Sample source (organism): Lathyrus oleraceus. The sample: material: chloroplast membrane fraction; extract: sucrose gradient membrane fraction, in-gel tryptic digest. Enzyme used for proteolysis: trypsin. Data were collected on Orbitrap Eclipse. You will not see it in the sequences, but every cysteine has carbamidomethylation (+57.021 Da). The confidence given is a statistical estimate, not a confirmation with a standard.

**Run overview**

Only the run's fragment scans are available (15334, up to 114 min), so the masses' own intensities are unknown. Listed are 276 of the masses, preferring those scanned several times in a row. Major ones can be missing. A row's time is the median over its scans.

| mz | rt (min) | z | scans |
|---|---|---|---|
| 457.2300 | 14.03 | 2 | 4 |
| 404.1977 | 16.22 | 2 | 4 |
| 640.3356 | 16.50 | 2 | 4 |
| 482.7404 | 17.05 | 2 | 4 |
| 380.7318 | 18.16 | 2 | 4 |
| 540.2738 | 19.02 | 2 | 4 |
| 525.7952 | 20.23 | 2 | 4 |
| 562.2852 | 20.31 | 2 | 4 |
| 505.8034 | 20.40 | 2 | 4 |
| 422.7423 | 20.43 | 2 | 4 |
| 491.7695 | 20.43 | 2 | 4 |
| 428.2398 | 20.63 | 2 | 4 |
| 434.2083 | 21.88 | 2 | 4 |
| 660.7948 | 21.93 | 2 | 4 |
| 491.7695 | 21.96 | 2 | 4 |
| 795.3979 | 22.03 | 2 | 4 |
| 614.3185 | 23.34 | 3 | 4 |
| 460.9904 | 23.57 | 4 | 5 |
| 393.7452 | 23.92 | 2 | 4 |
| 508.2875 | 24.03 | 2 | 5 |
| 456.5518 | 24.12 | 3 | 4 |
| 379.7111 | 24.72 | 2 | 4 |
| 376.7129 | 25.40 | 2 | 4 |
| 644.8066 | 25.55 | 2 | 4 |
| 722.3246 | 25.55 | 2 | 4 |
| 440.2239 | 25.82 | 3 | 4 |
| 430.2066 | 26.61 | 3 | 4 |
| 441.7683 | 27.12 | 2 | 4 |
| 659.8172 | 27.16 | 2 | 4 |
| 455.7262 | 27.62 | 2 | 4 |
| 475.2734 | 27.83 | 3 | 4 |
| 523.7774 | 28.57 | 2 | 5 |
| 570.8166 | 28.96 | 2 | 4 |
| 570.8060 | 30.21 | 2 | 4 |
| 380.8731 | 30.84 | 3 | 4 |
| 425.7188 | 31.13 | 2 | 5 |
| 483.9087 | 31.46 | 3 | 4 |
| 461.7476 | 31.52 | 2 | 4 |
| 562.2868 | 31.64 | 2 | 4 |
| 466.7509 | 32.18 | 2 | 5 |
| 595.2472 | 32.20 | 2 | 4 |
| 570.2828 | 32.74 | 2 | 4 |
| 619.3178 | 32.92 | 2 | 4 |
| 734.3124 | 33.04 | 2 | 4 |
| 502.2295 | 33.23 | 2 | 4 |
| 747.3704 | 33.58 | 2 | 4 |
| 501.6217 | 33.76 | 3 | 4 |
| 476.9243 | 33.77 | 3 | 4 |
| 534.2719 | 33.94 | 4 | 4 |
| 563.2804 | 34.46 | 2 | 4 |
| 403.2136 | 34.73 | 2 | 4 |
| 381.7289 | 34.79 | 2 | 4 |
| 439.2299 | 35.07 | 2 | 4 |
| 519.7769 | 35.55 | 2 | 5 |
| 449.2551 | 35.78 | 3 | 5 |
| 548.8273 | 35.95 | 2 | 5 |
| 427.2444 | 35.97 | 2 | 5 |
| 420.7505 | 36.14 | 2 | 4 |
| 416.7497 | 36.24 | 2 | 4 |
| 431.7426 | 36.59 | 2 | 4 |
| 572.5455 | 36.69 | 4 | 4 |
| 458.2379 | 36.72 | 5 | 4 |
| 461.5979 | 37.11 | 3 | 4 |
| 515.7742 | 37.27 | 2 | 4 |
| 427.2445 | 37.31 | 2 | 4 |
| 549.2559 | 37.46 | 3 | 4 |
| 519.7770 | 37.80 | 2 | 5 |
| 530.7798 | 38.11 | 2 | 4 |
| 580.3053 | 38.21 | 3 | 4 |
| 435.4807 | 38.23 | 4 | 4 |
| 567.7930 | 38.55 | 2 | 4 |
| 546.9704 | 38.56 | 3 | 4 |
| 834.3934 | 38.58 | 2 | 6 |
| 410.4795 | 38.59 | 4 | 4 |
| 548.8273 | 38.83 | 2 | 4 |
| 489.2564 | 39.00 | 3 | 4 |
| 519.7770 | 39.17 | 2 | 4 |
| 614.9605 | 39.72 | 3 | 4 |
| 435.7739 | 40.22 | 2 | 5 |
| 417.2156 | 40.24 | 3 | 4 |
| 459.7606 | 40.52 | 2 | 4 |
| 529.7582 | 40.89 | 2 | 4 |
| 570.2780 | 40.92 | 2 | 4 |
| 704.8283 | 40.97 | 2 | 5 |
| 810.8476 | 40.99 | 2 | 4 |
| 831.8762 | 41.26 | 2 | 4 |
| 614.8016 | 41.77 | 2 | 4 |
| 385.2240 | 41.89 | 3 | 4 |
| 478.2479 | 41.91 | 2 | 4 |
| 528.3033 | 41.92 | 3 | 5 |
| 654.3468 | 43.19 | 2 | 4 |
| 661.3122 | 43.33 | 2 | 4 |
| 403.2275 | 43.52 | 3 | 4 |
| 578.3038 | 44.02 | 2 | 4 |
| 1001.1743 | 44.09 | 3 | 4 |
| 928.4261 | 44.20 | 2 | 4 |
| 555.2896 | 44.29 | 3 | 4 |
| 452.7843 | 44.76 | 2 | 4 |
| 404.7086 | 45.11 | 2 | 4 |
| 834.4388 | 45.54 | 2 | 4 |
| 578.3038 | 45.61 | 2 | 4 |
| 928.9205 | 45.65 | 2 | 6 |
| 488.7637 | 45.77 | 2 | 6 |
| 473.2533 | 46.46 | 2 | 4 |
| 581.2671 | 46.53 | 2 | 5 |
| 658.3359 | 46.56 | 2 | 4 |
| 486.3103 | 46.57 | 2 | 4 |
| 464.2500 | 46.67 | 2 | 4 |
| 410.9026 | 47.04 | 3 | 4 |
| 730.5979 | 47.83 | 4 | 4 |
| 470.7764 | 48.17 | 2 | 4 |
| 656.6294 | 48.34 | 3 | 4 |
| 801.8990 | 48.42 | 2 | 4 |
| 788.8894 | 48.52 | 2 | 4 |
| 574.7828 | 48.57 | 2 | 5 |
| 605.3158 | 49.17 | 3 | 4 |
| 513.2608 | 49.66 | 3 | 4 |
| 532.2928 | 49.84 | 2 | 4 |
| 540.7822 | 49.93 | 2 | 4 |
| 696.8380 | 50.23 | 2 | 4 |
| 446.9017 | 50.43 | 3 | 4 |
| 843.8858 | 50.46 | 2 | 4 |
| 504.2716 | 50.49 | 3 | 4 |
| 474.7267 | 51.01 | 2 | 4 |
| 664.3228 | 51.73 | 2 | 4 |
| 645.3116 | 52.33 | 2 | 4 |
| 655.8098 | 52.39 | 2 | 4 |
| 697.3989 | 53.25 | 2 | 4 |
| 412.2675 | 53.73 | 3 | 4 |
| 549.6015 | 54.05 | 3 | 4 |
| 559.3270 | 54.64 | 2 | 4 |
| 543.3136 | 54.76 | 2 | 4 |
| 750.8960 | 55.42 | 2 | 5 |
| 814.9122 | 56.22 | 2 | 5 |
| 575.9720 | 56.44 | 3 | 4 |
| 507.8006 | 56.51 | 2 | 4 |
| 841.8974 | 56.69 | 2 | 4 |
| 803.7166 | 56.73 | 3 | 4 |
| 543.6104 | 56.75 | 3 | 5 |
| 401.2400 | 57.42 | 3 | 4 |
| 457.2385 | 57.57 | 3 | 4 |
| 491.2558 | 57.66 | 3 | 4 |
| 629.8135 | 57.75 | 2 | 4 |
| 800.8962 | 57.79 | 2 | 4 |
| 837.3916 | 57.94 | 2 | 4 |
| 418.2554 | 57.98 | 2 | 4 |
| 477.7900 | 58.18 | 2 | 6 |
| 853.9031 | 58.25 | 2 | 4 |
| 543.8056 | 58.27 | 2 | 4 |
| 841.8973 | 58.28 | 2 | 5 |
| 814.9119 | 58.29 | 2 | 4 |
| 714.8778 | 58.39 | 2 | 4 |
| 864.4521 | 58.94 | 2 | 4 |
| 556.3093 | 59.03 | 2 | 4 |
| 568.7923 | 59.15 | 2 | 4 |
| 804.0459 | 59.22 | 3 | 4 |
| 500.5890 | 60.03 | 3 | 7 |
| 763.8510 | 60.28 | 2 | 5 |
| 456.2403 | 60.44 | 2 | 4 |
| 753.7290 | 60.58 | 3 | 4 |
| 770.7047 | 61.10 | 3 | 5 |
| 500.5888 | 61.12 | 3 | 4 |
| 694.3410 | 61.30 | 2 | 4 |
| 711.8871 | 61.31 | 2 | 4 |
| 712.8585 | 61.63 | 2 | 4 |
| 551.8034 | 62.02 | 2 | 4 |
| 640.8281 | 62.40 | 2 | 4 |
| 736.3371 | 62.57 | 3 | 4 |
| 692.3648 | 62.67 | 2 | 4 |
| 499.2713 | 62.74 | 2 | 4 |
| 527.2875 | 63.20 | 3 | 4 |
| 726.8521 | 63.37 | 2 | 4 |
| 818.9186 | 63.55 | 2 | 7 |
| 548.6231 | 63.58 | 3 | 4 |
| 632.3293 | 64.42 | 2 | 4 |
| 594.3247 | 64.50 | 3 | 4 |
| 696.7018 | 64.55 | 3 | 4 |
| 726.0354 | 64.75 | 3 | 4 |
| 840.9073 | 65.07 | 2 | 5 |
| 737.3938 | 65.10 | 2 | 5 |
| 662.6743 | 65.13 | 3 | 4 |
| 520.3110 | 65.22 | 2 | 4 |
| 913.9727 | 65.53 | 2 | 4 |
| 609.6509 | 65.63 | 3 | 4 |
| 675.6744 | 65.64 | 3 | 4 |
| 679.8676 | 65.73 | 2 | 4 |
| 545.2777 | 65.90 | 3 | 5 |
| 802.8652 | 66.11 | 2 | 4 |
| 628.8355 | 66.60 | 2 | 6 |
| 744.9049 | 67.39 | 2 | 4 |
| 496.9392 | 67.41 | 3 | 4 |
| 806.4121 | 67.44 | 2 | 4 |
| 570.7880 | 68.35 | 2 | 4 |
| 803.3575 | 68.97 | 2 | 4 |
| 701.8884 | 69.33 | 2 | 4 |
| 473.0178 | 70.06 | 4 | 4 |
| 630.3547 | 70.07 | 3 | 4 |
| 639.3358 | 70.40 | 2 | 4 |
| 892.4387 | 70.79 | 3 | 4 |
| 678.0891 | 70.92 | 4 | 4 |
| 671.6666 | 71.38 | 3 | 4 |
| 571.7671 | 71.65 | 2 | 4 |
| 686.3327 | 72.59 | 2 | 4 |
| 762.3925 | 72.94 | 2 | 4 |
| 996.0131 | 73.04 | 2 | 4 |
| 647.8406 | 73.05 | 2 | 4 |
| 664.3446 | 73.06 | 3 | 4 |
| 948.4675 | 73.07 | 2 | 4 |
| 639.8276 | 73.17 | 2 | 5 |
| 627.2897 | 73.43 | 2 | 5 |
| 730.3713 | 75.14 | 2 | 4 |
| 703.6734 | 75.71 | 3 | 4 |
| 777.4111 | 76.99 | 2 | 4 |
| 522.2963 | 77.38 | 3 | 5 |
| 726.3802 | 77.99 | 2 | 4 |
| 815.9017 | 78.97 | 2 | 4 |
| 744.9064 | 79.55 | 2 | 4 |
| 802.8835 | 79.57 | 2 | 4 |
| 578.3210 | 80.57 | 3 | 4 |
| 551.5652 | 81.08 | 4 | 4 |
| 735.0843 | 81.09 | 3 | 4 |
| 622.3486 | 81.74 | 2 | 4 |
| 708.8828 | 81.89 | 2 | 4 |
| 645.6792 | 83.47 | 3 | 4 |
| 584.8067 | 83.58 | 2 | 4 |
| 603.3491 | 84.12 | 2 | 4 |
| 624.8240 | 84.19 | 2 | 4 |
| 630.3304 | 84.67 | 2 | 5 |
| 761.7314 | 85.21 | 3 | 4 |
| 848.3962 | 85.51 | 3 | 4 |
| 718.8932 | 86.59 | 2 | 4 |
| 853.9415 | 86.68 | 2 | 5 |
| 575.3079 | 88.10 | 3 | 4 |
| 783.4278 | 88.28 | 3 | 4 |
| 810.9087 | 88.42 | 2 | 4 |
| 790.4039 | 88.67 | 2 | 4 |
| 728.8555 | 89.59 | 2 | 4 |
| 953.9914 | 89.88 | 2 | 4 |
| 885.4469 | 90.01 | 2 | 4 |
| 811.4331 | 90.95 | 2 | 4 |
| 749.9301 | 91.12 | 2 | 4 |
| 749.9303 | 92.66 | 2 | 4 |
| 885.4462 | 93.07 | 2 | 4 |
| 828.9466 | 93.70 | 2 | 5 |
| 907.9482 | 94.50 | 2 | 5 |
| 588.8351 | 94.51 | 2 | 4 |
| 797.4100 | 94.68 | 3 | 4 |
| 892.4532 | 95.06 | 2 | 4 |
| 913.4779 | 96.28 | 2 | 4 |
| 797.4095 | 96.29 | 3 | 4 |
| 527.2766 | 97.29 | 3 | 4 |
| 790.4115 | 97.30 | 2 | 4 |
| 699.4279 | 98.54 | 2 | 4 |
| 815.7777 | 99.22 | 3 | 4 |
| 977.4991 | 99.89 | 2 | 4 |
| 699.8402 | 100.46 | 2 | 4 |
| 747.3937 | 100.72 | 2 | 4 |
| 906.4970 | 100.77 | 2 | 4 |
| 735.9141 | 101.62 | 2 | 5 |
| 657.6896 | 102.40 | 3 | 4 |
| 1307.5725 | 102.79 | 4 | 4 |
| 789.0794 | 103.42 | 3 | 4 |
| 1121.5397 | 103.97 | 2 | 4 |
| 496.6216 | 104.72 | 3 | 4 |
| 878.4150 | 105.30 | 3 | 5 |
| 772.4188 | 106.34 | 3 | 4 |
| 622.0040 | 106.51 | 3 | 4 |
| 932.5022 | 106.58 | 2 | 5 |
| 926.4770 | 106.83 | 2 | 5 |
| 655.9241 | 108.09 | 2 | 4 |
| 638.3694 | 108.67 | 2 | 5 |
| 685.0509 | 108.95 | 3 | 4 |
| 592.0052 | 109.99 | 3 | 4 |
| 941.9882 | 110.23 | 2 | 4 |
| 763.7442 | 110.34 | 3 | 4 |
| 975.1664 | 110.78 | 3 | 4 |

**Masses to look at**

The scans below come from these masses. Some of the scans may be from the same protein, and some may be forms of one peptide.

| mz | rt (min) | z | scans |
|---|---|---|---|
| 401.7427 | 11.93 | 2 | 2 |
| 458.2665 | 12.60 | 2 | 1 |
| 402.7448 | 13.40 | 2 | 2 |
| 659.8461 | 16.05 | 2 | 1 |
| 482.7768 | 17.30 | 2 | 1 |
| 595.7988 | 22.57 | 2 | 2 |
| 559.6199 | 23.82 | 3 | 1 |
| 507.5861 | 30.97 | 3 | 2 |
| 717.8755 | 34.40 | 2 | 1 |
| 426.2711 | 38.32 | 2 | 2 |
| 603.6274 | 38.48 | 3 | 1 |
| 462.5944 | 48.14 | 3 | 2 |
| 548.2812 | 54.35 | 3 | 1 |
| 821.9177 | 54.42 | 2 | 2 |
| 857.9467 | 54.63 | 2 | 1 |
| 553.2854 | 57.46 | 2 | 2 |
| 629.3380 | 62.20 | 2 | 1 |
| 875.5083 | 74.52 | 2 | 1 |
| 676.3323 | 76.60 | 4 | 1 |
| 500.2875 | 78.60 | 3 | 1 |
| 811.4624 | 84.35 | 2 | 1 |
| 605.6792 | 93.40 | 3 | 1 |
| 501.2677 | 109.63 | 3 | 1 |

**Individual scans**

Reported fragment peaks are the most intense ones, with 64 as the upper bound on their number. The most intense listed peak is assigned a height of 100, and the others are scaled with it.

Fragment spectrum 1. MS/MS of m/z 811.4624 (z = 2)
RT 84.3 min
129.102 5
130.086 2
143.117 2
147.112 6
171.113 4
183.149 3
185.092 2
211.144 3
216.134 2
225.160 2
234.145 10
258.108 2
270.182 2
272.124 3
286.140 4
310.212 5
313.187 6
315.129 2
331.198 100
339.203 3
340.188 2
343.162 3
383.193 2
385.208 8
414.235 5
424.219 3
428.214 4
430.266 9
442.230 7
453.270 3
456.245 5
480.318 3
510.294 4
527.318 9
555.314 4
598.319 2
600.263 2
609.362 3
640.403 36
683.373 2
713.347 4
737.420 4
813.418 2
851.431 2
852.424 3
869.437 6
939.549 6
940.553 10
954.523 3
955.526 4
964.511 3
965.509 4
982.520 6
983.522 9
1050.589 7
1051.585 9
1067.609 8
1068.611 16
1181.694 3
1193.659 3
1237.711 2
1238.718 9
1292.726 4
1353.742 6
Peak annotations: 147.112 is y(1) +K, 234.145 is y(2) +S, 331.198 is y(3) +P, 430.266 is y(4) +V, 640.403 is y(6) +PL, 939.549 is y(9) +EGI, 1067.609 is y(10) +Q, 1237.711 is y(12) +GI, 171.113 is b(2) +LG, 270.182 is b(3) +V, 385.208 is b(4) +D, 442.230 is b(5) +G, 555.314 is b(6) +I, 683.373 is b(7) +Q, 869.437 is b(9) +EG, 982.520 is b(10) +I, 129.102 is y(1)-H2O, 130.086 is y(1)-NH3, 216.134 is y(2)-H2O, 313.187 is y(3)-H2O, 1050.589 is y(10)-NH3, 424.219 is b(5)-H2O, 851.431 is b(9)-H2O, 964.511 is b(10)-H2O, 143.117 is a(2), 414.235 is a(5), 527.318 is a(6), 954.523 is a(10), 183.149 is internal-IP-CO, 185.092 is internal-PS, 211.144 is internal-IP, 258.108 is internal-QE, 272.124 is internal-GVD, 286.140 is internal-DGI, 310.212 is internal-PLV, 315.129 is internal-QEG, 428.214 is internal-GIQE
ID: LGVDGIQEGIPLVPSK 99%

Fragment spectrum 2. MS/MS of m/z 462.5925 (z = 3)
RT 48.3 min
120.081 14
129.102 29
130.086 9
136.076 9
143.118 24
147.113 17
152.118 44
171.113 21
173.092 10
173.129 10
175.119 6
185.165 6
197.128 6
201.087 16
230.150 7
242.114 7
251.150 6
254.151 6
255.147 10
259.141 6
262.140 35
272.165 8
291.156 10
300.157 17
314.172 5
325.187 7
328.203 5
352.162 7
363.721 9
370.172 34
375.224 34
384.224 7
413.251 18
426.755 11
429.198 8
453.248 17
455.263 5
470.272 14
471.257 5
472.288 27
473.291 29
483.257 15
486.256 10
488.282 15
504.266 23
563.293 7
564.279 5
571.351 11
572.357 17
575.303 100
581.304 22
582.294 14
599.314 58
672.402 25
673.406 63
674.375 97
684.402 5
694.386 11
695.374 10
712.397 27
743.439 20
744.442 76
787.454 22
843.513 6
Peak annotations: 147.113 is y(1) +K, 262.140 is y(2) +D, 375.224 is y(3) +L, 504.266 is y(4) +E, 575.303 is y(5) +A, 674.375 is y(6) +V, 787.454 is y(7) +I, 230.150 is b(2) +KT, 384.224 is b(4) +PG, 471.257 is b(5) +S, 599.314 is b(6) +Q, 300.157 is b(6) 2+, 712.397 is b(7) +I, 129.102 is y(1)-H2O, 130.086 is y(1)-NH3, 486.256 is y(4)-H2O, 453.248 is b(5)-H2O, 581.304 is b(6)-H2O, 291.156 is b(6)-H2O 2+, 694.386 is b(7)-H2O, 695.374 is b(7)-NH3, 684.402 is a(7), 143.118 is internal-VA-CO, 171.113 is internal-VA, 173.092 is internal-AE-CO, 201.087 is internal-AE, 242.114 is internal-PGS, 314.172 is internal-AEL, 370.172 is internal-PGSQ, 429.198 is internal-AELD, 483.257 is internal-PGSQI
ID: KTPGSQIVAELDK 99%

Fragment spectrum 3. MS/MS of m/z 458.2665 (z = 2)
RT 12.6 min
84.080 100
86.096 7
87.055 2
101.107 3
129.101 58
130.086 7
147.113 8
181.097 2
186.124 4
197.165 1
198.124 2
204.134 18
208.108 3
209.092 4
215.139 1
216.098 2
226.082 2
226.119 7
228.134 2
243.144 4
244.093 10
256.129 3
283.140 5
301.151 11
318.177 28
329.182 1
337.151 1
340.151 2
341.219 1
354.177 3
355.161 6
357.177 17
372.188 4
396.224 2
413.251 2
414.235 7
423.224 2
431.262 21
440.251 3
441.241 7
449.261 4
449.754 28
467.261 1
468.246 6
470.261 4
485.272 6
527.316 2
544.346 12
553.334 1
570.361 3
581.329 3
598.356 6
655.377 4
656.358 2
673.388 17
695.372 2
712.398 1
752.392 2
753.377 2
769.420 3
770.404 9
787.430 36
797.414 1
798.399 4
Peak annotations: 147.113 is y(1) +K, 204.134 is y(2) +G, 318.177 is y(3) +N, 431.262 is y(4) +I, 544.346 is y(5) +I, 673.388 is y(6) +E, 787.430 is y(7) +N, 243.144 is b(2) +KN, 372.188 is b(3) +E, 485.272 is b(4) +I, 598.356 is b(5) +I, 712.398 is b(6) +N, 769.420 is b(7) +G, 129.101 is y(1)-H2O, 130.086 is y(1)-NH3, 186.124 is y(2)-H2O, 301.151 is y(3)-NH3, 413.251 is y(4)-H2O, 414.235 is y(4)-NH3, 527.316 is y(5)-NH3, 655.377 is y(6)-H2O, 656.358 is y(6)-NH3, 770.404 is y(7)-NH3, 226.119 is b(2)-NH3, 354.177 is b(3)-H2O, 355.161 is b(3)-NH3, 467.261 is b(4)-H2O, 468.246 is b(4)-NH3, 581.329 is b(5)-NH3, 695.372 is b(6)-NH3, 752.392 is b(7)-NH3, 101.107 is a(1), 570.361 is a(5), 449.261 is p-H2O 2+, 449.754 is p-NH3 2+, 216.098 is internal-NE-CO, 226.082 is internal-NE-H2O, 228.134 is internal-IN, 244.093 is internal-NE, 341.219 is internal-IIN, 357.177 is internal-NEI, 470.261 is internal-NEII, 84.080 is immonium K-NH3, 86.096 is immonium L/I, 87.055 is immonium N
ID: KNEIINGK 99%

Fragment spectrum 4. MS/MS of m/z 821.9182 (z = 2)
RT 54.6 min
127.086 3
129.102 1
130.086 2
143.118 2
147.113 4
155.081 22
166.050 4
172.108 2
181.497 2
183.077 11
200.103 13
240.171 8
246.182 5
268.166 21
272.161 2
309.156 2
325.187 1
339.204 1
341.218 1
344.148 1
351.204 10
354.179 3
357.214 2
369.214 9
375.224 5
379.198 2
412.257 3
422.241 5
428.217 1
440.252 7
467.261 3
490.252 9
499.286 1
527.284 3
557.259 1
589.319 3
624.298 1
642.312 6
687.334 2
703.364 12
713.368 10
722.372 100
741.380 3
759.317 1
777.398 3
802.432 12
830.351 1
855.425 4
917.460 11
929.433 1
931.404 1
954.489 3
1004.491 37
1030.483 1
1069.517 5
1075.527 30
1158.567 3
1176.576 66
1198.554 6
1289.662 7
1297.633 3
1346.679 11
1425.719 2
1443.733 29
Peak annotations: 147.113 is y(1) +K, 246.182 is y(2) +V, 375.224 is y(3) +E, 490.252 is y(4) +D, 589.319 is y(5) +V, 703.364 is y(6) +N, 802.432 is y(7) +V, 917.460 is y(8) +D, 1004.491 is y(9) +S, 1075.527 is y(10) +A, 1176.576 is y(11) +T, 1289.662 is y(12) +I, 1346.679 is y(13) +G, 1443.733 is y(14) +P, 722.372 is y(14) 2+, 200.103 is b(2) +AQ, 354.179 is b(4) +PG, 467.261 is b(5) +I, 129.102 is y(1)-H2O, 130.086 is y(1)-NH3, 357.214 is y(3)-H2O, 1158.567 is y(11)-H2O, 1425.719 is y(14)-H2O, 713.368 is y(14)-H2O 2+, 777.398 is y(15)-H2O 2+, 183.077 is b(2)-NH3, 172.108 is a(2), 127.086 is internal-PG-CO, 155.081 is internal-PG, 268.166 is internal-PGI, 272.161 is internal-GIT, 344.148 is internal-VDE, 369.214 is internal-PGIT, 428.217 is internal-DVNV, 440.252 is internal-PGITA, 527.284 is internal-PGITAS
ID: AQPGITASDVNVDEVK 99%

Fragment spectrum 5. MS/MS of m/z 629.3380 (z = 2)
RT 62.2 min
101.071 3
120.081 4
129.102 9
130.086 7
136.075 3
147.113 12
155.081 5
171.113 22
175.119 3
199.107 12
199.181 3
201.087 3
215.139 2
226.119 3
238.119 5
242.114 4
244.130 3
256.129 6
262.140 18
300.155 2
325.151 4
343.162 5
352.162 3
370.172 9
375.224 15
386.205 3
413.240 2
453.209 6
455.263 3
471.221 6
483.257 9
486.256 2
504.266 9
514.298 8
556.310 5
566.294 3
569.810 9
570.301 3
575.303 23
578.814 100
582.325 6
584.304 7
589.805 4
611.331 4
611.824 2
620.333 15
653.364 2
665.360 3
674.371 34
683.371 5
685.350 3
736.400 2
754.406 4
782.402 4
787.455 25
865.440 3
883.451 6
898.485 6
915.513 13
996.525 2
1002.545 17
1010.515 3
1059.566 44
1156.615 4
Relative to scan 2, the neutral mass is about 128.09 Da lighter. Recurring here: that scan's y(1), y(2), y(3), y(4), y(5), y(6) and y(7). Shifted by that mass: scan 2's b(4) to 256.129 (b(3) here), b(5) to 343.162 (b(4) here), b(6) to 471.221 (b(5) here), b(7) to 584.304 (b(6) here).
Peak annotations: 147.113 is y(1) +K, 262.140 is y(2) +D, 375.224 is y(3) +L, 504.266 is y(4) +E, 575.303 is y(5) +A, 674.371 is y(6) +V, 787.455 is y(7) +I, 915.513 is y(8) +Q, 1002.545 is y(9) +S, 1059.566 is y(10) +G, 1156.615 is y(11) +P, 578.814 is y(11) 2+, 199.107 is b(2) +TP, 256.129 is b(3) +G, 343.162 is b(4) +S, 471.221 is b(5) +Q, 584.304 is b(6) +I, 683.371 is b(7) +V, 754.406 is b(8) +A, 883.451 is b(9) +E, 129.102 is y(1)-H2O, 130.086 is y(1)-NH3, 244.130 is y(2)-H2O, 486.256 is y(4)-H2O, 898.485 is y(8)-NH3, 569.810 is y(11)-H2O 2+, 570.301 is y(11)-NH3 2+, 238.119 is b(3)-H2O, 325.151 is b(4)-H2O, 453.209 is b(5)-H2O, 566.294 is b(6)-H2O, 665.360 is b(7)-H2O, 736.400 is b(8)-H2O, 865.440 is b(9)-H2O, 171.113 is a(2), 556.310 is a(6), 620.333 is p-H2O 2+, 155.081 is internal-PG, 201.087 is internal-AE, 242.114 is internal-PGS, 300.155 is internal-VAE, 370.172 is internal-PGSQ, 386.205 is internal-GSQI, 413.240 is internal-IVAE, 483.257 is internal-PGSQI, 582.325 is internal-PGSQIV, 101.071 is immonium Q
ID: TPGSQIVAELDK 99%

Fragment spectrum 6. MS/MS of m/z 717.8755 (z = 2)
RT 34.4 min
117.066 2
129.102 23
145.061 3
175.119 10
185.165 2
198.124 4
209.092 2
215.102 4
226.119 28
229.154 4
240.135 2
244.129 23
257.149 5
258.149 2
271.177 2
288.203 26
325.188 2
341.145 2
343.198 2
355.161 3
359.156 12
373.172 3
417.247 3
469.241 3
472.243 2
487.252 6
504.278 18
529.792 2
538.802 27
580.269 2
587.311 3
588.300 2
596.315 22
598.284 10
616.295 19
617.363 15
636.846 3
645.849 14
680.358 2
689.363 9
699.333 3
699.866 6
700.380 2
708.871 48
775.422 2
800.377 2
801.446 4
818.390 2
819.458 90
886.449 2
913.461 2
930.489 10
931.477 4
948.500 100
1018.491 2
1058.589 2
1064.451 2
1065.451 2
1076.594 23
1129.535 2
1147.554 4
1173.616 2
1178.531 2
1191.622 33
Peak annotations: 175.119 is y(1) +R, 288.203 is y(2) +L, 417.247 is y(3) +E, 504.278 is y(4) +S, 617.363 is y(5) +L, 819.458 is y(7) +TT, 948.500 is y(8) +E, 1076.594 is y(9) +K, 538.802 is y(9) 2+, 1191.622 is y(10) +D, 596.315 is y(10) 2+, 645.849 is y(11) 2+ +V, 689.363 is y(12) 2+ +S, 145.061 is b(2) +GS, 244.129 is b(3) +V, 359.156 is b(4) +D, 487.252 is b(5) +K, 616.295 is b(6) +E, 818.390 is b(8) +TT, 931.477 is b(9) +L, 1147.554 is b(11) +SE, 271.177 is y(2)-NH3, 801.446 is y(7)-H2O, 930.489 is y(8)-H2O, 1058.589 is y(9)-H2O, 529.792 is y(9)-H2O 2+, 1173.616 is y(10)-H2O, 587.311 is y(10)-H2O 2+, 636.846 is y(11)-H2O 2+, 680.358 is y(12)-H2O 2+, 226.119 is b(3)-H2O, 341.145 is b(4)-H2O, 469.241 is b(5)-H2O, 598.284 is b(6)-H2O, 699.333 is b(7)-H2O, 800.377 is b(8)-H2O, 913.461 is b(9)-H2O, 1129.535 is b(11)-H2O, 117.066 is a(2), 588.300 is a(6), 708.871 is p-H2O 2+, 215.102 is internal-VD, 343.198 is internal-VDK, 355.161 is internal-DKE-H2O, 373.172 is internal-DKE, 472.243 is internal-VDKE
ID: GSVDKETTLSELR 99%

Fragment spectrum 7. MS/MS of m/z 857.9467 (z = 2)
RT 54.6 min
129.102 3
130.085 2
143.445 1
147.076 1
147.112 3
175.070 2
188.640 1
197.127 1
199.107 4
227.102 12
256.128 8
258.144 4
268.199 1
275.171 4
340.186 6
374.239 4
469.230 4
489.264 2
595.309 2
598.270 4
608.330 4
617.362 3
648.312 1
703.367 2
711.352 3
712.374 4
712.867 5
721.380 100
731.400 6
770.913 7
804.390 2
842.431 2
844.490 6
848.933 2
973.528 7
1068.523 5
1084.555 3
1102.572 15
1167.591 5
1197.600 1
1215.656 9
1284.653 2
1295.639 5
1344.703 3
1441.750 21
Peak annotations: 147.112 is y(1) +K, 275.171 is y(2) +Q, 374.239 is y(3) +V, 489.264 is y(4) +D, 617.362 is y(5) +K, 731.400 is y(6) +N, 844.490 is y(7) +L, 973.528 is y(8) +E, 1102.572 is y(9) +E, 1215.656 is y(10) +I, 608.330 is y(10) 2+, 1344.703 is y(11) +E, 1441.750 is y(12) +P, 721.380 is y(12) 2+, 770.913 is y(13) 2+ +V, 175.070 is b(2) +SS, 129.102 is y(1)-H2O, 130.085 is y(1)-NH3, 258.144 is y(2)-NH3, 1084.555 is y(9)-H2O, 712.374 is y(12)-H2O 2+, 712.867 is y(12)-NH3 2+, 256.128 is b(3)-H2O, 595.309 is b(6)-H2O, 147.076 is a(2), 848.933 is p-H2O 2+, 197.127 is internal-VP, 199.107 is internal-PE-CO, 227.102 is internal-PE, 340.186 is internal-PEI, 469.230 is internal-PEIE, 598.270 is internal-PEIEE, 711.352 is internal-PEIEEL
ID: SSVPEIEELNKDVQK 99%

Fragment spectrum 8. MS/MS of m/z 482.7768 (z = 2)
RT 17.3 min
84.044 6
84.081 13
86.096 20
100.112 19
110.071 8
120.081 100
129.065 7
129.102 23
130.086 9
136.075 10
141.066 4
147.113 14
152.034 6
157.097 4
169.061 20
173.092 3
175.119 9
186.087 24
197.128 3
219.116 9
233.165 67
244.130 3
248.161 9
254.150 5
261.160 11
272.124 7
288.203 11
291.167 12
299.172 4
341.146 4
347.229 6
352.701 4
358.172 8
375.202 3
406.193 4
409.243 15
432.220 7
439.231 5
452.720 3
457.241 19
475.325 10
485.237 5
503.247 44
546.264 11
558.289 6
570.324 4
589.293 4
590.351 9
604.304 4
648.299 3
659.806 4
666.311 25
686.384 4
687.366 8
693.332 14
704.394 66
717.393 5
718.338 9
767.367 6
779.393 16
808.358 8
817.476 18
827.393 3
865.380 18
Peak annotations: 147.113 is y(1) +K, 248.161 is y(2) +T, 347.229 is y(3) +V, 475.325 is y(4) +K, 590.351 is y(5) +D, 704.394 is y(6) +N, 352.701 is y(6) 2+, 817.476 is y(7) +L, 409.243 is y(7) 2+, 261.160 is b(2) +FL, 375.202 is b(3) +N, 717.393 is b(6) +DKV, 129.102 is y(1)-H2O, 130.086 is y(1)-NH3, 686.384 is y(6)-H2O, 687.366 is y(6)-NH3, 358.172 is b(3)-NH3, 233.165 is a(2), 244.130 is internal-DK, 457.241 is internal-NDKV, 84.081 is immonium K-NH3, 86.096 is immonium L/I, 120.081 is immonium F
ID: FLNDKVTK 99%
Probably co-isolated: GQIYPDGSK, charge 2, m/z 482.74; its peaks: 186.087 is b(2), 291.167 is y(3), 299.172 is b(3), 406.193 is y(4), 503.247 is y(5), 666.311 is y(6), 779.393 is y(7)

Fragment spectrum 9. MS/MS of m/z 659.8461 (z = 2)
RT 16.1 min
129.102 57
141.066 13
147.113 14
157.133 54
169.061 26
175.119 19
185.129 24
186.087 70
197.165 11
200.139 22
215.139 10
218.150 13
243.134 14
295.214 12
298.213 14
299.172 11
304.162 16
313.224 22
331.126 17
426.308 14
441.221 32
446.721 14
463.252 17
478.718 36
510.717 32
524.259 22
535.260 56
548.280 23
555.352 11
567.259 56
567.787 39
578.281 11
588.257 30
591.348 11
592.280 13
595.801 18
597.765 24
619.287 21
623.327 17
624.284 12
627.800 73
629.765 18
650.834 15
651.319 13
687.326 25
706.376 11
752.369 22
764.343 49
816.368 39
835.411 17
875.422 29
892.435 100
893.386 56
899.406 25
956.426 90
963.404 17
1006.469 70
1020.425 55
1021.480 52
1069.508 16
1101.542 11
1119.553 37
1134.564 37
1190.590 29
Peak annotations: 147.113 is y(1) +K, 218.150 is y(2) +A, 463.252 is y(5) +SSA, 578.281 is y(6) +D, 764.343 is y(8) +GE, 893.386 is y(9) +E, 1006.469 is y(10) +L, 1119.553 is y(11) +I, 1190.590 is y(12) +A, 595.801 is y(12) 2+, 200.139 is b(2) +KA, 313.224 is b(3) +I, 426.308 is b(4) +L, 555.352 is b(5) +E, 1101.542 is b(11), 129.102 is y(1)-H2O, 295.214 is b(3)-H2O, 298.213 is internal-AIL
ID: KAILEGEDSSAAK 99%

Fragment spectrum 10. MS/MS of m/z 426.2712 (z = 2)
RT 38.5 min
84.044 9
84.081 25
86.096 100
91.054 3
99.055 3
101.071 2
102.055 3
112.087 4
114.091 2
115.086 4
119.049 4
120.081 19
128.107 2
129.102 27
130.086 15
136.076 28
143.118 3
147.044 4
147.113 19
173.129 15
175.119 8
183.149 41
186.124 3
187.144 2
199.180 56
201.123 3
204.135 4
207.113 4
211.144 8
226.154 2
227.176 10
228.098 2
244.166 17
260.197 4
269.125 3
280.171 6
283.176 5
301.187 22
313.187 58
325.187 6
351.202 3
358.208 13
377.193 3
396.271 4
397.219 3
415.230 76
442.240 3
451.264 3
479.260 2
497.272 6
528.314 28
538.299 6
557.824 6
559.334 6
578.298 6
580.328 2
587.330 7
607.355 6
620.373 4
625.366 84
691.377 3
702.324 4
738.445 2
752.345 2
Peak annotations: 147.113 is y(1) +K, 204.135 is y(2) +G, 301.187 is y(3) +P, 358.208 is y(4) +G, 415.230 is y(5) +G, 528.314 is y(6) +I, 625.366 is y(7) +P, 313.187 is y(7) 2+, 738.445 is y(8) +L, 227.176 is b(2) +IL, 129.102 is y(1)-H2O, 130.086 is y(1)-NH3, 186.124 is y(2)-H2O, 283.176 is y(3)-H2O, 199.180 is a(2), 183.149 is internal-LP-CO, 211.144 is internal-LP, 269.125 is internal-GGPG, 325.187 is internal-PIGG, 479.260 is internal-PIGGPG, 84.081 is immonium K-NH3, 86.096 is immonium L/I
ID: ILPIGGPGK 99%

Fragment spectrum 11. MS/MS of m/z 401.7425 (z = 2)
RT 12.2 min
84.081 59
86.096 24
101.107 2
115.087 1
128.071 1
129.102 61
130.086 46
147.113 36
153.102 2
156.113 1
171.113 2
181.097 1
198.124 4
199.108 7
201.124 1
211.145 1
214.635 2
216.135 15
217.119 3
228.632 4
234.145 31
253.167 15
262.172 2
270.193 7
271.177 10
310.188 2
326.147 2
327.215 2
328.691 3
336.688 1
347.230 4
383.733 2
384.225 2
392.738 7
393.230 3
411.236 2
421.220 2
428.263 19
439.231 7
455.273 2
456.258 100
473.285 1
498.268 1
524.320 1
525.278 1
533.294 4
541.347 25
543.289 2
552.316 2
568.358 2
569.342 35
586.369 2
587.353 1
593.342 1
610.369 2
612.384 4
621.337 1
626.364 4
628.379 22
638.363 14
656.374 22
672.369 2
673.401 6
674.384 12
Peak annotations: 147.113 is y(1) +K, 234.145 is y(2) +S, 347.230 is y(3) +I, 533.294 is y(5) +GE, 270.193 is b(2) +LR, 327.215 is b(3) +G, 456.258 is b(4) +E, 228.632 is b(4) 2+, 569.342 is b(5) +I, 656.374 is b(6) +S, 328.691 is b(6) 2+, 129.102 is y(1)-H2O, 130.086 is y(1)-NH3, 216.135 is y(2)-H2O, 217.119 is y(2)-NH3, 672.369 is y(6)-NH3, 336.688 is y(6)-NH3 2+, 253.167 is b(2)-NH3, 310.188 is b(3)-NH3, 439.231 is b(4)-NH3, 552.316 is b(5)-NH3, 638.363 is b(6)-H2O, 428.263 is a(4), 541.347 is a(5), 628.379 is a(6), 392.738 is p-H2O 2+, 393.230 is p-NH3 2+, 201.124 is internal-IS, 84.081 is immonium K-NH3, 86.096 is immonium L/I, 101.107 is immonium K
ID: LRGEISK 99%

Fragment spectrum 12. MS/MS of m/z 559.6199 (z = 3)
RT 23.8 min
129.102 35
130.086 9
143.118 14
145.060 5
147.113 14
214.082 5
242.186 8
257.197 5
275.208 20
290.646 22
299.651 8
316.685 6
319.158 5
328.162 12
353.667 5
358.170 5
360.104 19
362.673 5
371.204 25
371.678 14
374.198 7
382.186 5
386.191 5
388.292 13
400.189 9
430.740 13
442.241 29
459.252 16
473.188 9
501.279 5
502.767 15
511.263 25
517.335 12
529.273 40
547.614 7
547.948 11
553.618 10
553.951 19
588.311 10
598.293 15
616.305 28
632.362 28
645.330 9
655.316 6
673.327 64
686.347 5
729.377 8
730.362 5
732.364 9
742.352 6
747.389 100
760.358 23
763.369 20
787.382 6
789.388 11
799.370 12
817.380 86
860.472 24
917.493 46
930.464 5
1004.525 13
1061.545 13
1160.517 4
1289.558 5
Peak annotations: 147.113 is y(1) +K, 275.208 is y(2) +K, 388.292 is y(3) +L, 517.335 is y(4) +E, 632.362 is y(5) +D, 316.685 is y(5) 2+, 747.389 is y(6) +D, 374.198 is y(6) 2+, 860.472 is y(7) +L, 430.740 is y(7) 2+, 917.493 is y(8) +G, 459.252 is y(8) 2+, 1004.525 is y(9) +S, 502.767 is y(9) 2+, 1061.545 is y(10) +G, 371.204 is b(3) +RVD, 442.241 is b(4) +A, 529.273 is b(5) +S, 616.305 is b(6) +S, 673.327 is b(7) +G, 760.358 is b(8) +S, 817.380 is b(9) +G, 930.464 is b(10) +L, 1160.517 is b(12) +DD, 1289.558 is b(13) +E, 129.102 is y(1)-H2O, 130.086 is y(1)-NH3, 257.197 is y(2)-H2O, 729.377 is y(6)-H2O, 730.362 is y(6)-NH3, 511.263 is b(5)-H2O, 598.293 is b(6)-H2O, 299.651 is b(6)-H2O 2+, 655.316 is b(7)-H2O, 328.162 is b(7)-H2O 2+, 742.352 is b(8)-H2O, 371.678 is b(8)-H2O 2+, 799.370 is b(9)-H2O, 400.189 is b(9)-H2O 2+, 501.279 is a(5), 588.311 is a(6), 645.330 is a(7), 732.364 is a(8), 789.388 is a(9), 553.618 is p-H2O 3+, 145.060 is internal-SG, 242.186 is internal-LK, 360.104 is internal-DDE, 473.188 is internal-LDDE, 553.951 is p-H2O 3+ iso1
ID: RVDASSGSGLDDELKK 99%

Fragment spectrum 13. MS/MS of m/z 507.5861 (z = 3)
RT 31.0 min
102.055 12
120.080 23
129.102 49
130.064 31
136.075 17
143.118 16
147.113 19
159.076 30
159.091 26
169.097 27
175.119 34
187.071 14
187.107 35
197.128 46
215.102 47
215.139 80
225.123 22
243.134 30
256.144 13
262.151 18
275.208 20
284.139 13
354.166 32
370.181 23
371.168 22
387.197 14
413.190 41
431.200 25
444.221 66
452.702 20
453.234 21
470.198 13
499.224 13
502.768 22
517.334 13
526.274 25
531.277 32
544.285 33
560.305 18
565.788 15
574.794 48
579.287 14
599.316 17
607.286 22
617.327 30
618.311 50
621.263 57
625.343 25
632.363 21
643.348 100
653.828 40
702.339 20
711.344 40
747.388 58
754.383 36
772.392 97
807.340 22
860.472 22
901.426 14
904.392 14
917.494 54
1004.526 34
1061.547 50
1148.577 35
Compared with scan 12, this peptide measures about 156.10 Da lighter. Shared peaks include that scan's y(4), y(5), y(6), y(7), y(8), y(9), y(9) 2+ and y(10). Moved by the same mass: that scan's b(3) to 215.102 (b(2) here).
Peak annotations: 147.113 is y(1) +K, 275.208 is y(2) +K, 517.334 is y(4) +EL, 632.363 is y(5) +D, 747.388 is y(6) +D, 860.472 is y(7) +L, 917.494 is y(8) +G, 1004.526 is y(9) +S, 502.768 is y(9) 2+, 1061.547 is y(10) +G, 531.277 is y(10) 2+, 1148.577 is y(11) +S, 574.794 is y(11) 2+, 618.311 is y(12) 2+ +S, 653.828 is y(13) 2+ +A, 711.344 is y(14) 2+ +D, 215.102 is b(2) +VD, 129.102 is y(1)-H2O, 565.788 is y(11)-H2O 2+, 702.339 is y(14)-H2O 2+, 187.107 is a(2), 102.055 is immonium E
ID: VDASSGSGLDDELKK 99%

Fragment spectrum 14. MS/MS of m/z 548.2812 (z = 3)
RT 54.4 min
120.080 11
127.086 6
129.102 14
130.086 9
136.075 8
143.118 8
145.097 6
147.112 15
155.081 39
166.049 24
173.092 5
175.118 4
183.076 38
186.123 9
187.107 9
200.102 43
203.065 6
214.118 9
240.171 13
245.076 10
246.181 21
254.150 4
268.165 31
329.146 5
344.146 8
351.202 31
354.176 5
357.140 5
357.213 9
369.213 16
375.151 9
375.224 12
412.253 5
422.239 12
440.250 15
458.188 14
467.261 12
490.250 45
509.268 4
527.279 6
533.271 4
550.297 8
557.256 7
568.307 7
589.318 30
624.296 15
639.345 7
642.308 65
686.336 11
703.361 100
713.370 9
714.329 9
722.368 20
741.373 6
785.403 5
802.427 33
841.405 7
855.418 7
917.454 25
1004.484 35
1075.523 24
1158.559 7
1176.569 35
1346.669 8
The same neutral mass as scan 4, in a different charge state and at about the same time. Recurring here: scan 4's y(6), y(7), y(8), y(9), y(10), y(11), y(13) and y(14) 2+.
Peak annotations: 147.112 is y(1) +K, 246.181 is y(2) +V, 375.224 is y(3) +E, 490.250 is y(4) +D, 589.318 is y(5) +V, 703.361 is y(6) +N, 802.427 is y(7) +V, 917.454 is y(8) +D, 1004.484 is y(9) +S, 1075.523 is y(10) +A, 1176.569 is y(11) +T, 1346.669 is y(13) +GI, 722.368 is y(14) 2+ +P, 200.102 is b(2) +AQ, 354.176 is b(4) +PG, 467.261 is b(5) +I, 568.307 is b(6) +T, 639.345 is b(7) +A, 841.405 is b(9) +SD, 129.102 is y(1)-H2O, 130.086 is y(1)-NH3, 357.213 is y(3)-H2O, 686.336 is y(6)-NH3, 785.403 is y(7)-NH3, 1158.559 is y(11)-H2O, 183.076 is b(2)-NH3, 550.297 is b(6)-H2O, 127.086 is internal-PG-CO, 145.097 is internal-TA-CO, 155.081 is internal-PG, 173.092 is internal-TA, 186.123 is internal-VN-CO, 203.065 is internal-SD, 214.118 is internal-VN, 245.076 is internal-DE, 268.165 is internal-PGI, 329.146 is internal-DVN, 344.146 is internal-VDE, 369.213 is internal-PGIT, 375.151 is internal-TASD, 440.250 is internal-PGITA, 458.188 is internal-NVDE, 527.279 is internal-PGITAS
ID: AQPGITASDVNVDEVK 99%

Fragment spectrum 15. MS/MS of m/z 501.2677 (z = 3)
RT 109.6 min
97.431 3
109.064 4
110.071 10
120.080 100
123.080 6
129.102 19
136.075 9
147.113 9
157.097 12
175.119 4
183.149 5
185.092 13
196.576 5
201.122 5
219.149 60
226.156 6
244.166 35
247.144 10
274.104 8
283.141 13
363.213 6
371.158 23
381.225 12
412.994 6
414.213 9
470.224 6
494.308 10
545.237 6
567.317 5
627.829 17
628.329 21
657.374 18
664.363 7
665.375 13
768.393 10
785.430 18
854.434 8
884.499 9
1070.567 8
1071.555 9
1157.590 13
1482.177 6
Peak annotations: no ion series assigned
ID: not identified
Some peaks fit a peptide that may have been co-isolated: VFPSGEVQYLHPK, charge 3, m/z 500.93; its peaks: 147.113 is y(1), 244.166 is y(2), 247.144 is b(2), 381.225 is y(3), 494.308 is y(4), 657.374 is y(5), 785.430 is y(6), 884.499 is y(7), 1070.567 is y(9), 1157.590 is y(10)

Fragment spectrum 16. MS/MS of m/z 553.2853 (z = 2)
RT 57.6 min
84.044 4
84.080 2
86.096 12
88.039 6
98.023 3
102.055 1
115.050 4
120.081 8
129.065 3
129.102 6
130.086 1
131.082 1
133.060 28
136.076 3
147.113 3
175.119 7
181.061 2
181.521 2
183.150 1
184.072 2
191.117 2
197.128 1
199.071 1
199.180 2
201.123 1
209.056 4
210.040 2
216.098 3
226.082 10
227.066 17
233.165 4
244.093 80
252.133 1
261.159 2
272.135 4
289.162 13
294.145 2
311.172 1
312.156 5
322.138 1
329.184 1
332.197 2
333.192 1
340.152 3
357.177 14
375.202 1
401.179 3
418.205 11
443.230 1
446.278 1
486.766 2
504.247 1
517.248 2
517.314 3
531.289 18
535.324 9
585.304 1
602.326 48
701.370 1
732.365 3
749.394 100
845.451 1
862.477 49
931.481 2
Peak annotations: 175.119 is y(1) +R, 289.162 is y(2) +N, 418.205 is y(3) +E, 531.289 is y(4) +I, 602.326 is y(5) +A, 749.394 is y(6) +F, 375.202 is y(6) 2+, 862.477 is y(7) +I, 244.093 is b(2) +DQ, 357.177 is b(3) +I, 504.247 is b(4) +F, 272.135 is y(2)-NH3, 401.179 is y(3)-NH3, 585.304 is y(5)-NH3, 732.365 is y(6)-NH3, 845.451 is y(7)-NH3, 486.766 is y(8)-H2O 2+, 226.082 is b(2)-H2O, 227.066 is b(2)-NH3, 340.152 is b(3)-NH3, 88.039 is a(1), 216.098 is a(2), 329.184 is a(3), 233.165 is internal-IF-CO, 261.159 is internal-IF, 332.197 is internal-IFA, 84.044 is immonium E-H2O, 86.096 is immonium L/I, 102.055 is immonium E, 120.081 is immonium F
ID: DQIFAIENR 99%

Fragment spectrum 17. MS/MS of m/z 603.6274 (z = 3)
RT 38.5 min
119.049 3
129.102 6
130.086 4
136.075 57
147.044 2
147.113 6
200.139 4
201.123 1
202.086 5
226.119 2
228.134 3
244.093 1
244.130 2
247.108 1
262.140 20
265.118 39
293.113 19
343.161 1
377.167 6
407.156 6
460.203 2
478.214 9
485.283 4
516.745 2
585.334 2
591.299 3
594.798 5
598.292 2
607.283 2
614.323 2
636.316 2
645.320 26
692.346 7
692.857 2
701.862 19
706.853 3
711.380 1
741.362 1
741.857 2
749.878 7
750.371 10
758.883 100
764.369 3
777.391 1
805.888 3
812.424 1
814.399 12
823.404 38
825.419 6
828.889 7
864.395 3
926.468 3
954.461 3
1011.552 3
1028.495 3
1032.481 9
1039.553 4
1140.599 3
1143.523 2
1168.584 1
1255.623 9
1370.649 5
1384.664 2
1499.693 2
Peak annotations: 147.113 is y(1) +K, 262.140 is y(2) +D, 377.167 is y(3) +D, 478.214 is y(4) +T, 591.299 is y(5) +L, 692.346 is y(6) +T, 864.395 is y(8) +GD, 1032.481 is y(10) +PA, 516.745 is y(10) 2+, 594.798 is y(11) 2+ +R, 645.320 is y(12) 2+ +T, 701.862 is y(13) 2+ +L, 758.883 is y(14) 2+ +N, 823.404 is y(15) 2+ +E, 293.113 is b(2) +YE, 407.156 is b(3) +N, 777.391 is b(6) +LTR, 129.102 is y(1)-H2O, 130.086 is y(1)-NH3, 244.130 is y(2)-H2O, 460.203 is y(4)-H2O, 636.316 is y(12)-H2O 2+, 692.857 is y(13)-H2O 2+, 749.878 is y(14)-H2O 2+, 750.371 is y(14)-NH3 2+, 814.399 is y(15)-H2O 2+, 265.118 is a(2), 200.139 is internal-NL-CO, 226.119 is internal-PAG, 228.134 is internal-NL, 244.093 is internal-EN, 485.283 is internal-NLTR, 136.075 is immonium Y
ID: YENLTRPAGDTLTDDK 99%

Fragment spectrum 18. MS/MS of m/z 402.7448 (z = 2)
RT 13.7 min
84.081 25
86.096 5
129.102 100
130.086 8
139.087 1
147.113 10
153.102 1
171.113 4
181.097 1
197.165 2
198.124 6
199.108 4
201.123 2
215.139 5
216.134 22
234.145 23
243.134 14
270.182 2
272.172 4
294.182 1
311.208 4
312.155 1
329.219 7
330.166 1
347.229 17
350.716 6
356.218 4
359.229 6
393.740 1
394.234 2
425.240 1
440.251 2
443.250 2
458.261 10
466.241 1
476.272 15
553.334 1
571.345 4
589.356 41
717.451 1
Peak annotations: 147.113 is y(1) +K, 234.145 is y(2) +S, 347.229 is y(3) +L, 476.272 is y(4) +E, 589.356 is y(5) +I, 717.451 is y(6) +K, 359.229 is y(6) 2+, 216.134 is b(2) +SK, 329.219 is b(3) +I, 458.261 is b(4) +E, 571.345 is b(5) +L, 129.102 is y(1)-H2O, 130.086 is y(1)-NH3, 350.716 is y(6)-NH3 2+, 198.124 is b(2)-H2O, 199.108 is b(2)-NH3, 311.208 is b(3)-H2O, 440.251 is b(4)-H2O, 553.334 is b(5)-H2O, 393.740 is p-H2O 2+, 394.234 is p-NH3 2+, 201.123 is internal-LS, 215.139 is internal-IE-CO, 243.134 is internal-IE, 312.155 is internal-ELS-H2O, 330.166 is internal-ELS, 356.218 is internal-IEL, 443.250 is internal-IELS, 84.081 is immonium K-NH3, 86.096 is immonium L/I
ID: SKIELSK 90%

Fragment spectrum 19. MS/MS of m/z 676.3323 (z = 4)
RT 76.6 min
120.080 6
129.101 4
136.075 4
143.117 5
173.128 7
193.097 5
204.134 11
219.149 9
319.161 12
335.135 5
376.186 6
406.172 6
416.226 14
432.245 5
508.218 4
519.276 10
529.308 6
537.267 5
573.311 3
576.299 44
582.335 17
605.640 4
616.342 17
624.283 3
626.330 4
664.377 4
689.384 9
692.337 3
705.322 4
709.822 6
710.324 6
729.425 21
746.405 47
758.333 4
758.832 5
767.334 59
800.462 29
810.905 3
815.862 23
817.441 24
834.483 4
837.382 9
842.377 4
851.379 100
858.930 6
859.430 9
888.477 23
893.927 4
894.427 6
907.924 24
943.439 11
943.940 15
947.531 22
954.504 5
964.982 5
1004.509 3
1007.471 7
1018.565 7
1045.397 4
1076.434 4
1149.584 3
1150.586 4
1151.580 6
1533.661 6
Peak annotations: 204.134 is y(2) +GK, 319.161 is y(3) +D, 432.245 is y(4) +I, 519.276 is y(5) +S, 576.299 is y(6) +G, 689.384 is y(7) +L, 746.405 is y(8) +G, 817.441 is y(9) +A, 888.477 is y(10) +A, 376.186 is b(3) +FVE, 626.330 is b(5) +LH, 709.822 is b(12) 2+, 1533.661 is b(13) +D, 767.334 is b(13) 2+, 815.862 is b(14) 2+ +P, 851.379 is b(15) 2+ +A, 907.924 is b(16) 2+ +I, 943.439 is b(17) 2+ +A, 1007.471 is b(19) 2+ +AG, 129.101 is y(1)-H2O, 758.333 is b(13)-H2O 2+, 842.377 is b(15)-H2O 2+, 219.149 is a(2), 120.080 is immonium F, 136.075 is immonium Y, 710.324 is b(12) 2+ iso1, 758.832 is b(13)-H2O 2+ iso1, 943.940 is b(17) 2+ iso1
ID: FVELHGDREGYDDPAIAAGLGSIDGK 99%

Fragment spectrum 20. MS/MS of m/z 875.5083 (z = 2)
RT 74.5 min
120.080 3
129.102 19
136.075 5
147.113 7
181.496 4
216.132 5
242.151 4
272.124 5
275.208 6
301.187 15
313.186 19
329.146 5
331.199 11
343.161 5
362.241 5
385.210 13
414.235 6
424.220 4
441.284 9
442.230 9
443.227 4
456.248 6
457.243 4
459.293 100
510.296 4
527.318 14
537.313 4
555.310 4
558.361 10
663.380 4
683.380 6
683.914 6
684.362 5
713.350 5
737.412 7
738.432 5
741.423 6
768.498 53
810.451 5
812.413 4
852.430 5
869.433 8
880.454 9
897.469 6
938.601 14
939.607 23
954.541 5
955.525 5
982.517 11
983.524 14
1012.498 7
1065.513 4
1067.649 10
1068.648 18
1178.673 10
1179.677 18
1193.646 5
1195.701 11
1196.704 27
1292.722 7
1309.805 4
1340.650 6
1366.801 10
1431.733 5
Relative to scan 1, this peptide measures about 128.09 Da heavier. The peaks in common include scan 1's b(4), b(5), b(6), b(7), b(9), b(10) and y(1). Shifted by that mass: that scan's y(2) to 362.241 (y(3) here), y(3) to 459.293 (y(4) here), y(4) to 558.361 (y(5) here), y(6) to 768.498 (y(7) here), y(9) to 1067.649 (y(10) here).
Peak annotations: 147.113 is y(1) +K, 275.208 is y(2) +K, 362.241 is y(3) +S, 459.293 is y(4) +P, 558.361 is y(5) +V, 768.498 is y(7) +PL, 938.601 is y(9) +GI, 1067.649 is y(10) +E, 1195.701 is y(11) +Q, 385.210 is b(4), 442.230 is b(5) +G, 555.310 is b(6) +I, 683.380 is b(7) +Q, 812.413 is b(8) +E, 869.433 is b(9) +G, 982.517 is b(10) +I, 129.102 is y(1)-H2O, 441.284 is y(4)-H2O, 1178.673 is y(11)-NH3, 810.451 is y(16)-NH3 2+, 424.220 is b(5)-H2O, 537.313 is b(6)-H2O, 414.235 is a(5), 527.318 is a(6), 216.132 is internal-SK, 242.151 is internal-IQ, 272.124 is internal-GVD, 313.186 is internal-PSK, 329.146 is internal-GVDG
ID: LGVDGIQEGIPLVPSKK 99%

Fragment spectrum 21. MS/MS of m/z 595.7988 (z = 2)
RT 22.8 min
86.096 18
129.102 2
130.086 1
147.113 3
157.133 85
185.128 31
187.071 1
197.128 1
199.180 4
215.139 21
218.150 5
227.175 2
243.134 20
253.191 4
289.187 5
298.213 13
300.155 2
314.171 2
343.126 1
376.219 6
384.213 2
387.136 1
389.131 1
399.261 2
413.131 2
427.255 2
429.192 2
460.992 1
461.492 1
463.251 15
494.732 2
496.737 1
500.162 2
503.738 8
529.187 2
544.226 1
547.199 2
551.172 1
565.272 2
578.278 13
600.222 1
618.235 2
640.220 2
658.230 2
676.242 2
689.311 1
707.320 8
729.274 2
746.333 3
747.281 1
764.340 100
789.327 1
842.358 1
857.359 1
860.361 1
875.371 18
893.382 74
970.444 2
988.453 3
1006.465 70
Compared with scan 9, this peptide measures about 128.09 Da lighter. Recurring here: scan 9's y(1), y(2), y(5), y(6), y(8), y(9) and y(10). Moved by the same mass: scan 9's b(3) to 185.128 (b(2) here), b(4) to 298.213 (b(3) here), b(5) to 427.255 (b(4) here).
Peak annotations: 147.113 is y(1) +K, 218.150 is y(2) +A, 289.187 is y(3) +A, 376.219 is y(4) +S, 463.251 is y(5) +S, 578.278 is y(6) +D, 707.320 is y(7) +E, 764.340 is y(8) +G, 893.382 is y(9) +E, 1006.465 is y(10) +L, 503.738 is y(10) 2+, 185.128 is b(2) +AI, 298.213 is b(3) +L, 427.255 is b(4) +E, 129.102 is y(1)-H2O, 130.086 is y(1)-NH3, 689.311 is y(7)-H2O, 746.333 is y(8)-H2O, 875.371 is y(9)-H2O, 988.453 is y(10)-H2O, 494.732 is y(10)-H2O 2+, 157.133 is a(2), 399.261 is a(4), 187.071 is internal-EG, 199.180 is internal-IL-CO, 215.139 is internal-LE-CO, 227.175 is internal-IL, 243.134 is internal-LE, 300.155 is internal-LEG, 389.131 is internal-GEDS, 86.096 is immonium L/I
ID: AILEGEDSSAAK 99%

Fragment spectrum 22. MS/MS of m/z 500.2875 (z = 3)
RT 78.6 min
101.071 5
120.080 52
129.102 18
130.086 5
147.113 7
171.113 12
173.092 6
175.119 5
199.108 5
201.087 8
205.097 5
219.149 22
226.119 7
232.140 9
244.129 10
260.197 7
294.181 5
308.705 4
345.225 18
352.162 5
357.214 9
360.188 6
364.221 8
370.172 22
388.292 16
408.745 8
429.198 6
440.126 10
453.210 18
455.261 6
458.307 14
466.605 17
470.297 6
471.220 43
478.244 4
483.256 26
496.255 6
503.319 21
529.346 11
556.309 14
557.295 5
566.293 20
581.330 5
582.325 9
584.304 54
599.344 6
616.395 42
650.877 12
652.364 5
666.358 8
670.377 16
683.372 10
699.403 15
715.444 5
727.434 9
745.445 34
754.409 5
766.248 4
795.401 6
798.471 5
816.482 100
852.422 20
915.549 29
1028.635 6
Against scan 5, this peptide measures about 241.18 Da heavier. Shared peaks include scan 5's b(2), b(5), b(6), b(7), b(8) and y(1). Moved by the same mass: scan 5's y(2) to 503.319 (y(4) here), y(4) to 745.445 (y(6) here), y(5) to 816.482 (y(7) here), y(6) to 915.549 (y(8) here), y(7) to 1028.635 (y(9) here).
Peak annotations: 147.113 is y(1) +K, 260.197 is y(2) +L, 388.292 is y(3) +K, 503.319 is y(4) +D, 308.705 is y(5) 2+ +L, 745.445 is y(6) +E, 816.482 is y(7) +A, 408.745 is y(7) 2+, 915.549 is y(8) +V, 1028.635 is y(9) +I, 650.877 is y(12) 2+ +GSQ, 699.403 is y(13) 2+ +P, 466.605 is y(13) 3+, 199.108 is b(2) +TP, 471.220 is b(5) +GSQ, 584.304 is b(6) +I, 683.372 is b(7) +V, 754.409 is b(8) +A, 129.102 is y(1)-H2O, 130.086 is y(1)-NH3, 727.434 is y(6)-H2O, 364.221 is y(6)-H2O 2+, 798.471 is y(7)-H2O, 453.210 is b(5)-H2O, 566.293 is b(6)-H2O, 171.113 is a(2), 556.309 is a(6), 173.092 is internal-AE-CO, 201.087 is internal-AE, 244.129 is internal-DK, 357.214 is internal-LDK, 370.172 is internal-PGSQ, 429.198 is internal-AELD, 470.297 is internal-LDKL, 483.256 is internal-PGSQI, 582.325 is internal-PGSQIV, 101.071 is immonium Q
ID: TPGSQIVAELDKLK 99%

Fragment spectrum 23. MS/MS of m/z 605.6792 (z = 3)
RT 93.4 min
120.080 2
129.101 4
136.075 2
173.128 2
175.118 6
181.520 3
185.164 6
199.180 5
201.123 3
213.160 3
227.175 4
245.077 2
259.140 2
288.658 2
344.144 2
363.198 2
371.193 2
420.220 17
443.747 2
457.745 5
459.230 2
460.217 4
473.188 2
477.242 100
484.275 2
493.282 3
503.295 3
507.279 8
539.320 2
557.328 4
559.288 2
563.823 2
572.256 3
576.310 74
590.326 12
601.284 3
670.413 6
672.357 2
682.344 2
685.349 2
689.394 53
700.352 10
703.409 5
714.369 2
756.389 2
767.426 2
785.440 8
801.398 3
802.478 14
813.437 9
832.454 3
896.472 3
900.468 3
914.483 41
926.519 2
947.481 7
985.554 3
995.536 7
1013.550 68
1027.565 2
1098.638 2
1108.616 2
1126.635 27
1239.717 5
Peak annotations: 175.118 is y(1) +R, 363.198 is y(3) +ST, 420.220 is y(4) +G, 477.242 is y(5) +G, 576.310 is y(6) +V, 288.658 is y(6) 2+, 689.394 is y(7) +L, 802.478 is y(8) +I, 201.123 is b(2) +LS, 557.328 is b(5) +IKD, 670.413 is b(6) +I, 785.440 is b(7) +D, 914.483 is b(8) +E, 457.745 is b(8) 2+, 1013.550 is b(9) +V, 507.279 is b(9) 2+, 1126.635 is b(10) +I, 563.823 is b(10) 2+, 1239.717 is b(11) +L, 259.140 is y(2)-NH3, 459.230 is y(5)-H2O, 460.217 is y(5)-NH3, 559.288 is y(6)-NH3, 539.320 is b(5)-H2O, 767.426 is b(7)-H2O, 896.472 is b(8)-H2O, 995.536 is b(9)-H2O, 1108.616 is b(10)-H2O, 173.128 is a(2), 985.554 is a(9), 1098.638 is a(10), 185.164 is internal-VI-CO, 199.180 is internal-IL-CO, 213.160 is internal-VI, 227.175 is internal-IL, 245.077 is internal-DE, 344.144 is internal-DID, 473.188 is internal-DIDE
ID: LSIKDIDEVILVGGSTR 99%
Probably co-isolated: IEQLNSAIDEISSQLR, charge 3, m/z 605.99; its peaks: 371.193 is b(3), 484.275 is b(4), 503.295 is y(4), 590.326 is y(5), 685.349 is b(6), 703.409 is y(6), 756.389 is b(7), 832.454 is y(7), 947.481 is y(8)

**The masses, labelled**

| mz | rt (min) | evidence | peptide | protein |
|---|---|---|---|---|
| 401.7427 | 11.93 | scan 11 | LRGEISK | ACCA |
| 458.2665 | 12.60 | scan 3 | KNEIINGK | Rieske domain-containing protein (A0A9D5BDL3) |
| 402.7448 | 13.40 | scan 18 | SKIELSK | - |
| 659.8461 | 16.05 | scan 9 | KAILEGEDSSAAK | a variant or close relative of ACCA |
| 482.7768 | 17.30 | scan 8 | FLNDKVTK | HSP70 |
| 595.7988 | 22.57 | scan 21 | AILEGEDSSAAK | a variant or close relative of ACCA |
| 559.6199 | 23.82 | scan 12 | RVDASSGSGLDDELKK | ACCA |
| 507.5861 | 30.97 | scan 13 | VDASSGSGLDDELKK | ACCA |
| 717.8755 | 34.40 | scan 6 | GSVDKETTLSELR | Divinyl chlorophyllide a 8-vinyl-reductase, chloroplastic (A0A9D5H074) |
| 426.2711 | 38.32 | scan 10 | ILPIGGPGK | Divinyl chlorophyllide a 8-vinyl-reductase, chloroplastic (A0A9D5H074) |
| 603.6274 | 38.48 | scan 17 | YENLTRPAGDTLTDDK | ACCA |
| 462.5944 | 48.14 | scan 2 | KTPGSQIVAELDK | ACCA |
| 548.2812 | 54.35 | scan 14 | AQPGITASDVNVDEVK | Rieske domain-containing protein (A0A9D5BDL3) |
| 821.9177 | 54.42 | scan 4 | AQPGITASDVNVDEVK | Rieske domain-containing protein (A0A9D5BDL3) |
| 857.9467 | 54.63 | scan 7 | SSVPEIEELNKDVQK | ACCA |
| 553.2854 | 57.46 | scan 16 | DQIFAIENR | Rieske domain-containing protein (A0A9D5BDL3) |
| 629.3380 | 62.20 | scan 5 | TPGSQIVAELDK | ACCA |
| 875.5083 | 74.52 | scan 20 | LGVDGIQEGIPLVPSKK | ACCA |
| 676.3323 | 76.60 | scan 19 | FVELHGDREGYDDPAIAAGLGSIDGK | ACCA |
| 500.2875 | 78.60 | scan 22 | TPGSQIVAELDKLK | ACCA |
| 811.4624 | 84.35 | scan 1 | LGVDGIQEGIPLVPSK | ACCA |
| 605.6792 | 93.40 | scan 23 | LSIKDIDEVILVGGSTR | HSP70 |
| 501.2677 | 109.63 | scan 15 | unassigned | - |

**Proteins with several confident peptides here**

- Scans 1, 2, 5, 7, 9, 11, 12, 13, 17, 19, 20, 21 and 22: 13 peptides of Acetyl-coenzyme A carboxylase carboxyl transferase subunit alpha, chloroplastic (ACCA, Q41008) or of its close relatives.
- Scans 3, 4, 14 and 16: 3 peptides of Rieske domain-containing protein (KIW84_025467, A0A9D5BDL3). These scans cover residues 103-111, 203-218 and 233-240 of its 278 residues.
- Scans 6 and 10: 2 peptides of Divinyl chlorophyllide a 8-vinyl-reductase, chloroplastic (KIW84_015046, A0A9D5H074). These scans cover residues 171-183 and 348-356 of its 477 residues.
- Scans 8 and 23: 2 peptides of Stromal 70 kDa heat shock-related protein, chloroplastic (HSP70, Q02028). These scans cover residues 196-203 and 390-406 of its 706 residues.